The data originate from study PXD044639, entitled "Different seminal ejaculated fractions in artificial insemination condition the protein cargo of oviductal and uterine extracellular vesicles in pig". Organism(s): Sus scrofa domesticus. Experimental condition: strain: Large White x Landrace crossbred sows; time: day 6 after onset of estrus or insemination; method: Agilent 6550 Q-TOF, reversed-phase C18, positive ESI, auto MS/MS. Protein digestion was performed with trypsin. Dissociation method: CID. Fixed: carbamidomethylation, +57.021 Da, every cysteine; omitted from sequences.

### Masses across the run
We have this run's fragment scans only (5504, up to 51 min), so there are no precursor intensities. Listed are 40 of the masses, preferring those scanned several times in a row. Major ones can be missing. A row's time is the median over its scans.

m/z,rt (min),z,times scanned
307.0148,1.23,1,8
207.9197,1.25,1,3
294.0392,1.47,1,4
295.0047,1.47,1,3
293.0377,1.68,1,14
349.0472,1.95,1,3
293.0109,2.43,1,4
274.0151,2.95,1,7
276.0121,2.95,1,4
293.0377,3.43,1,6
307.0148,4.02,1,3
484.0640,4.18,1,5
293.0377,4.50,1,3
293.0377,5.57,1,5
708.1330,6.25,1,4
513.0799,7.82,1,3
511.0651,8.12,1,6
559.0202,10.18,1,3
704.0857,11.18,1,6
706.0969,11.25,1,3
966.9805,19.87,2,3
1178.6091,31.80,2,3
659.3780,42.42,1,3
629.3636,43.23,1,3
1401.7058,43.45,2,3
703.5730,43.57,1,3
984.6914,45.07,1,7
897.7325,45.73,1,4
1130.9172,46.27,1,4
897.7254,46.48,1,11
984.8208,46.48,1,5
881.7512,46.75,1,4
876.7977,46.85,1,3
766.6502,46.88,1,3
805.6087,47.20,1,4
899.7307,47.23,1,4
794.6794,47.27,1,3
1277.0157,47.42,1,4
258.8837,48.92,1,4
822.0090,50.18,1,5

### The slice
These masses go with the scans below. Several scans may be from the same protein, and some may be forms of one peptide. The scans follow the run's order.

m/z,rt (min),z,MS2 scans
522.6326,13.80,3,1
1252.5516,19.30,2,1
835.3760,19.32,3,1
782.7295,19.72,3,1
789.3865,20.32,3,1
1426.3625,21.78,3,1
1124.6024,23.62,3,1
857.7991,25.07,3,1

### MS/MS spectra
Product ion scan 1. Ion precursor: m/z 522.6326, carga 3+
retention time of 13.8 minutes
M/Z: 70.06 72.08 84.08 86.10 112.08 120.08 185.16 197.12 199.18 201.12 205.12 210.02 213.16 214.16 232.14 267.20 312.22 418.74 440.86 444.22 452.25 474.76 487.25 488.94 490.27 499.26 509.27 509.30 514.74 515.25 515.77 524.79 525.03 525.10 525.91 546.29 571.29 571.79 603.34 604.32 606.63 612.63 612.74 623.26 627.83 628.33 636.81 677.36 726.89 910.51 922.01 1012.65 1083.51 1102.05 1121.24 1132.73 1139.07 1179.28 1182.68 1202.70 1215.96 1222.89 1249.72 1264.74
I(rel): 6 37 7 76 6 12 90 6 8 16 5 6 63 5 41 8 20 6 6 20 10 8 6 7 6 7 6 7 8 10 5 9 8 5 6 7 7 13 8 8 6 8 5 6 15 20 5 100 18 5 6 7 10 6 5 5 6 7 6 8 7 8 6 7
What each peak is:
| m/z | ion |
|---|---|
| 232.14 | y2 |
| 444.22 | y4 |
| 514.74 | y9(2+) |
| 571.29 | y10(2+) |
| 627.83 | y11(2+) |
| 677.36 | y12(2+) |
| 726.89 | y13(2+) |
| 213.16 | b2 |
| 312.22 | b3 |
| 1202.70 | b11-NH3 |
| 185.16 | a2 |
| 70.06 | immonium P |
| 72.08 | immonium V |
| 86.10 | immonium L/I |
| 628.33 | y11(2+) 13C |
Top hit: LVVLLQANRDPDGR
Match confidence: 99%
Competing matches: none in contention
From: Annexin (A0A8D0ZKN2)

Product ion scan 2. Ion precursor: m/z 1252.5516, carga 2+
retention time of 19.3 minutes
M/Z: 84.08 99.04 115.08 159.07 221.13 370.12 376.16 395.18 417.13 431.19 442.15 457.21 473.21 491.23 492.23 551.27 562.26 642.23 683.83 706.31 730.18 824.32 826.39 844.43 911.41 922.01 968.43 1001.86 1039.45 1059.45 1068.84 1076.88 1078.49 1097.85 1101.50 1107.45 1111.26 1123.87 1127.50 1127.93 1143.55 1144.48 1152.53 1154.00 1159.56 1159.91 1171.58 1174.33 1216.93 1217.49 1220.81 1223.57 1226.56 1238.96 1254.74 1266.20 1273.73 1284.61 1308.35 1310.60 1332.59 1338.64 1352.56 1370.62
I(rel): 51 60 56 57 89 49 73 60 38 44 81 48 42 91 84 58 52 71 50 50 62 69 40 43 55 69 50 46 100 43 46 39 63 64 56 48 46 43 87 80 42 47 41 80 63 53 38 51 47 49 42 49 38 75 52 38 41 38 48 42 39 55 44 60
What each peak is:
| m/z | ion |
|---|---|
| 491.23 | y4 |
| 562.26 | y5 |
| 968.43 | y8 |
| 1039.45 | y9 |
| 1152.53 | y10 |
| 1223.57 | y11 |
| 1370.62 | y12 |
| 1352.56 | b11 |
| 473.21 | y4-H2O |
Top hit: VYDYYETAEFAIAEYNAPCSK
Match confidence: 90%
Competing matches: none in contention
From: Alpha-2-macroglobulin (A2M, A0A8D1JCS4)

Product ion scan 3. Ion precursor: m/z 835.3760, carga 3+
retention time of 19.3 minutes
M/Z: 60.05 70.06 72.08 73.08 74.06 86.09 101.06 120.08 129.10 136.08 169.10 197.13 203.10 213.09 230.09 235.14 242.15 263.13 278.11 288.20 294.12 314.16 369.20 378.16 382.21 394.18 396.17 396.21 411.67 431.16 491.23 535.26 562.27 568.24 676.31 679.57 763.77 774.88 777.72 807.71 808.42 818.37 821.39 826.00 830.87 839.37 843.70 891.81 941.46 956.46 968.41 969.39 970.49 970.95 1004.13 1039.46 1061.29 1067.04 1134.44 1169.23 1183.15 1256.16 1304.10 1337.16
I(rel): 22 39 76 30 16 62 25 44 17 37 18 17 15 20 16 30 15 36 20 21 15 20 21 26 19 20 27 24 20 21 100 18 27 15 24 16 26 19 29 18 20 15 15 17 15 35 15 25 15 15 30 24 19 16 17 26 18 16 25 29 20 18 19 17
The same neutral mass as scan 2, in a different charge state and at about the same time. The peaks in common include scan 2's y4, y5, y8 and y9.
What each peak is:
| m/z | ion |
|---|---|
| 74.06 | y1(2+) |
| 394.18 | y3 |
| 491.23 | y4 |
| 562.27 | y5 |
| 676.31 | y6 |
| 839.37 | y7 |
| 968.41 | y8 |
| 1039.46 | y9 |
| 378.16 | b3 |
| 1134.44 | b9 |
| 411.67 | y7-NH3(2+) |
| 60.05 | immonium S |
| 70.06 | immonium P |
| 72.08 | immonium V |
| 86.09 | immonium L/I |
| 120.08 | immonium F |
| 136.08 | immonium Y |
Top hit: VYDYYETAEFAIAEYNAPCSK
Match confidence: 99%
Competing matches: none in contention
From: Alpha-2-macroglobulin (A2M, A0A8D1JCS4)

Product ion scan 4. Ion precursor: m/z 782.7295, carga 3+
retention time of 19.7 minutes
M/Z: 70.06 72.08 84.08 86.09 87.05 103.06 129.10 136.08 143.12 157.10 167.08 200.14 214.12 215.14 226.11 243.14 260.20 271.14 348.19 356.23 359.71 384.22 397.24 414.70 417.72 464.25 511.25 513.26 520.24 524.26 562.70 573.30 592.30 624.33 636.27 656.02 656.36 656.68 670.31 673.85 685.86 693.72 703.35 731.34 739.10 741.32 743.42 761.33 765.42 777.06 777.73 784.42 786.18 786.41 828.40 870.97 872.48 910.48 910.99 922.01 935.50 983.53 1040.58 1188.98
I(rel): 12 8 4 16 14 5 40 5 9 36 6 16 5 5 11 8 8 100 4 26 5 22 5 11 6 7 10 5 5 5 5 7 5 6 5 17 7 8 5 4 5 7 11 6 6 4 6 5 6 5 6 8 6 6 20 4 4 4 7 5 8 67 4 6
What each peak is:
| m/z | ion |
|---|---|
| 731.34 | y6 |
| 828.40 | y7 |
| 414.70 | y7(2+) |
| 520.24 | b4 |
| 703.35 | b12(2+) |
| 129.10 | y1-H2O |
| 513.26 | y9-NH3(2+) |
| 777.06 | precursor-NH3(3+) |
| 70.06 | immonium P |
| 72.08 | immonium V |
| 84.08 | immonium K-NH3 |
| 86.09 | immonium L/I |
Top hit: KEDFPFALEVQTLPPTCEPK
Match confidence: 60%
Competing matches: another sequence or form [40%]
From: Alpha-2-macroglobulin (A2M, A0A8D1JCS4), if the peptide is right

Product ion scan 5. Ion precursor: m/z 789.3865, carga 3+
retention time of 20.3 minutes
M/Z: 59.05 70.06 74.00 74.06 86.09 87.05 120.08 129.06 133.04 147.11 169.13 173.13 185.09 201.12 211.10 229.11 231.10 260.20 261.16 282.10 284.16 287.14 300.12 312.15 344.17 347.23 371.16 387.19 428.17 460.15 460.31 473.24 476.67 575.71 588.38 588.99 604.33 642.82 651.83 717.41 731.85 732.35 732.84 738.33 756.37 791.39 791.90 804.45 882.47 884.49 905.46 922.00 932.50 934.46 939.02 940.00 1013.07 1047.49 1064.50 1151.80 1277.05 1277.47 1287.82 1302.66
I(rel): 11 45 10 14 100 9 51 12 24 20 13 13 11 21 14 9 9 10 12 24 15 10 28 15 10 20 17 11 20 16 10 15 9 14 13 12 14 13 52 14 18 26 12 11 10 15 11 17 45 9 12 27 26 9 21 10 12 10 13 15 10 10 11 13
What each peak is:
| m/z | ion |
|---|---|
| 147.11 | y1 |
| 260.20 | y2 |
| 347.23 | y3 |
| 460.31 | y4 |
| 588.38 | y5 |
| 717.41 | y6 |
| 804.45 | y7 |
| 932.50 | y9 |
| 1302.66 | y13 |
| 651.83 | y13(2+) |
| 731.85 | y14(2+) |
| 791.39 | b7 |
| 1064.50 | b9 |
| 642.82 | y13-H2O(2+) |
| 312.15 | b3-H2O |
| 1047.49 | b9-NH3 |
| 201.12 | a2 |
| 185.09 | internal PS |
| 300.12 | internal PSD |
| 428.17 | internal PSDAG |
| 460.15 | internal CPSD |
| 70.06 | immonium P |
| 86.09 | immonium L/I |
| 87.05 | immonium N |
| 120.08 | immonium F |
| 732.35 | y14(2+) 13C |
Top hit: EVTFNSLLCPSDAGASEQLSLK
Match confidence: 99%
Competing matches: none in contention
From: Alpha-2-macroglobulin (A2M, A0A8D1JCS4)

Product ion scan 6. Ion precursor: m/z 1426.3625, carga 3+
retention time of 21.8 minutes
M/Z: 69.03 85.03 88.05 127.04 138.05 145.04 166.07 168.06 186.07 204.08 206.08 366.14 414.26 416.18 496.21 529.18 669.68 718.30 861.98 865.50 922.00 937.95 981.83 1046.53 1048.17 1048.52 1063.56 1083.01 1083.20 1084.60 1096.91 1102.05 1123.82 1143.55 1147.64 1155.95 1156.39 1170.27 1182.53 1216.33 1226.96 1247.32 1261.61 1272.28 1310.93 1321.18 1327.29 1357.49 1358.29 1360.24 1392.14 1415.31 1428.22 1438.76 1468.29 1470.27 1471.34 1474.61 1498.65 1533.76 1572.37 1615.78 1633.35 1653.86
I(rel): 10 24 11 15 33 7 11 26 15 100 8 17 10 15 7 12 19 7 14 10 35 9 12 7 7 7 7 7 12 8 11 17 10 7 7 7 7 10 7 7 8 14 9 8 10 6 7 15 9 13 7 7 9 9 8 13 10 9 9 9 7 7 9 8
What each peak is: no assignments
Top hit: not identified

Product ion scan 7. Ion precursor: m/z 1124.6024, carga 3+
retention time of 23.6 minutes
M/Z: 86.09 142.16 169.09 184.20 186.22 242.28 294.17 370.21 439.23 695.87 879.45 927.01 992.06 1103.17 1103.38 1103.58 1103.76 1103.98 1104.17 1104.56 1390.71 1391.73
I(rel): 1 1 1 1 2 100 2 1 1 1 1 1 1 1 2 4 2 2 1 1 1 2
What each peak is:
| m/z | ion |
|---|---|
| 1390.71 | y14 |
| 695.87 | y14(2+) |
| 1391.73 | b25(2+) |
| 86.09 | immonium L/I |
Top hit: KFQVNNDNLLLLQQISLPAVPGEYSITATGK
Match confidence: 60%
Competing matches: another sequence or form [40%]
From: Alpha-2-macroglobulin (A2M, A0A8D1JCS4), if the peptide is right

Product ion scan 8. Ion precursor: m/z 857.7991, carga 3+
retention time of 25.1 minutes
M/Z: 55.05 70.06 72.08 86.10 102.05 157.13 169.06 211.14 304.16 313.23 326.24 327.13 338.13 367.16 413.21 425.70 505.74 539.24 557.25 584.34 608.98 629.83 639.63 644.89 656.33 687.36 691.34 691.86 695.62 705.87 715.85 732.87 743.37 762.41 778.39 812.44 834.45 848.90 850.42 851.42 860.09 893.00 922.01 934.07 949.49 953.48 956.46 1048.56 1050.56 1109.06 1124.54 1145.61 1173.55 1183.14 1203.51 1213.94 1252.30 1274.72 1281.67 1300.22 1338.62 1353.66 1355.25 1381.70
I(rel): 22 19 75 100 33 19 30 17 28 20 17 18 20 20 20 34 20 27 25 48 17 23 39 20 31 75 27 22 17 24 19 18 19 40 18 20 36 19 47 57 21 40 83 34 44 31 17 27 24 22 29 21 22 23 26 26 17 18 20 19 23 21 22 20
What each peak is:
| m/z | ion |
|---|---|
| 687.36 | y5 |
| 850.42 | y6 |
| 949.49 | y7 |
| 1048.56 | y8 |
| 1274.72 | y10 |
| 922.01 | y16(2+) |
| 705.87 | b14(2+) |
| 762.41 | b15(2+) |
| 70.06 | immonium P |
| 72.08 | immonium V |
| 86.10 | immonium L/I |
| 102.05 | immonium E |
Top hit: VNVEETGGQAVGRLLVVYPWTQR
Match confidence: 85%
Competing matches: another sequence or form [15%]
From: Hemoglobin subunit epsilon (HBE1, P02101) (or a close relative)

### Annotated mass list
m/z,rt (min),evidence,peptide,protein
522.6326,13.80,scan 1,LVVLLQANRDPDGR,Annexin (A0A8D0ZKN2)
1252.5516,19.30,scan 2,VYDYYETAEFAIAEYNAPCSK,A2M
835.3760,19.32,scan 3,VYDYYETAEFAIAEYNAPCSK,A2M
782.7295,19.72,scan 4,KEDFPFALEVQTLPPTCEPK (uncertain),"A2M, if the peptide is right"
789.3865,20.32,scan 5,EVTFNSLLCPSDAGASEQLSLK,A2M
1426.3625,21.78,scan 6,not assigned,-
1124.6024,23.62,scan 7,KFQVNNDNLLLLQQISLPAVPGEYSITATGK (uncertain),"A2M, if the peptide is right"
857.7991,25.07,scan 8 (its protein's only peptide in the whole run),VNVEETGGQAVGRLLVVYPWTQR,HBE1 (or a close relative) (rests on one peptide)

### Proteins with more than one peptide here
- Scans 2, 3 and 5: 2 peptides of Alpha-2-macroglobulin (A2M, A0A8D1JCS4). These scans cover residues 966-987 and 1501-1521 of its 1526 residues. Scans 4 and 7 may belong here too.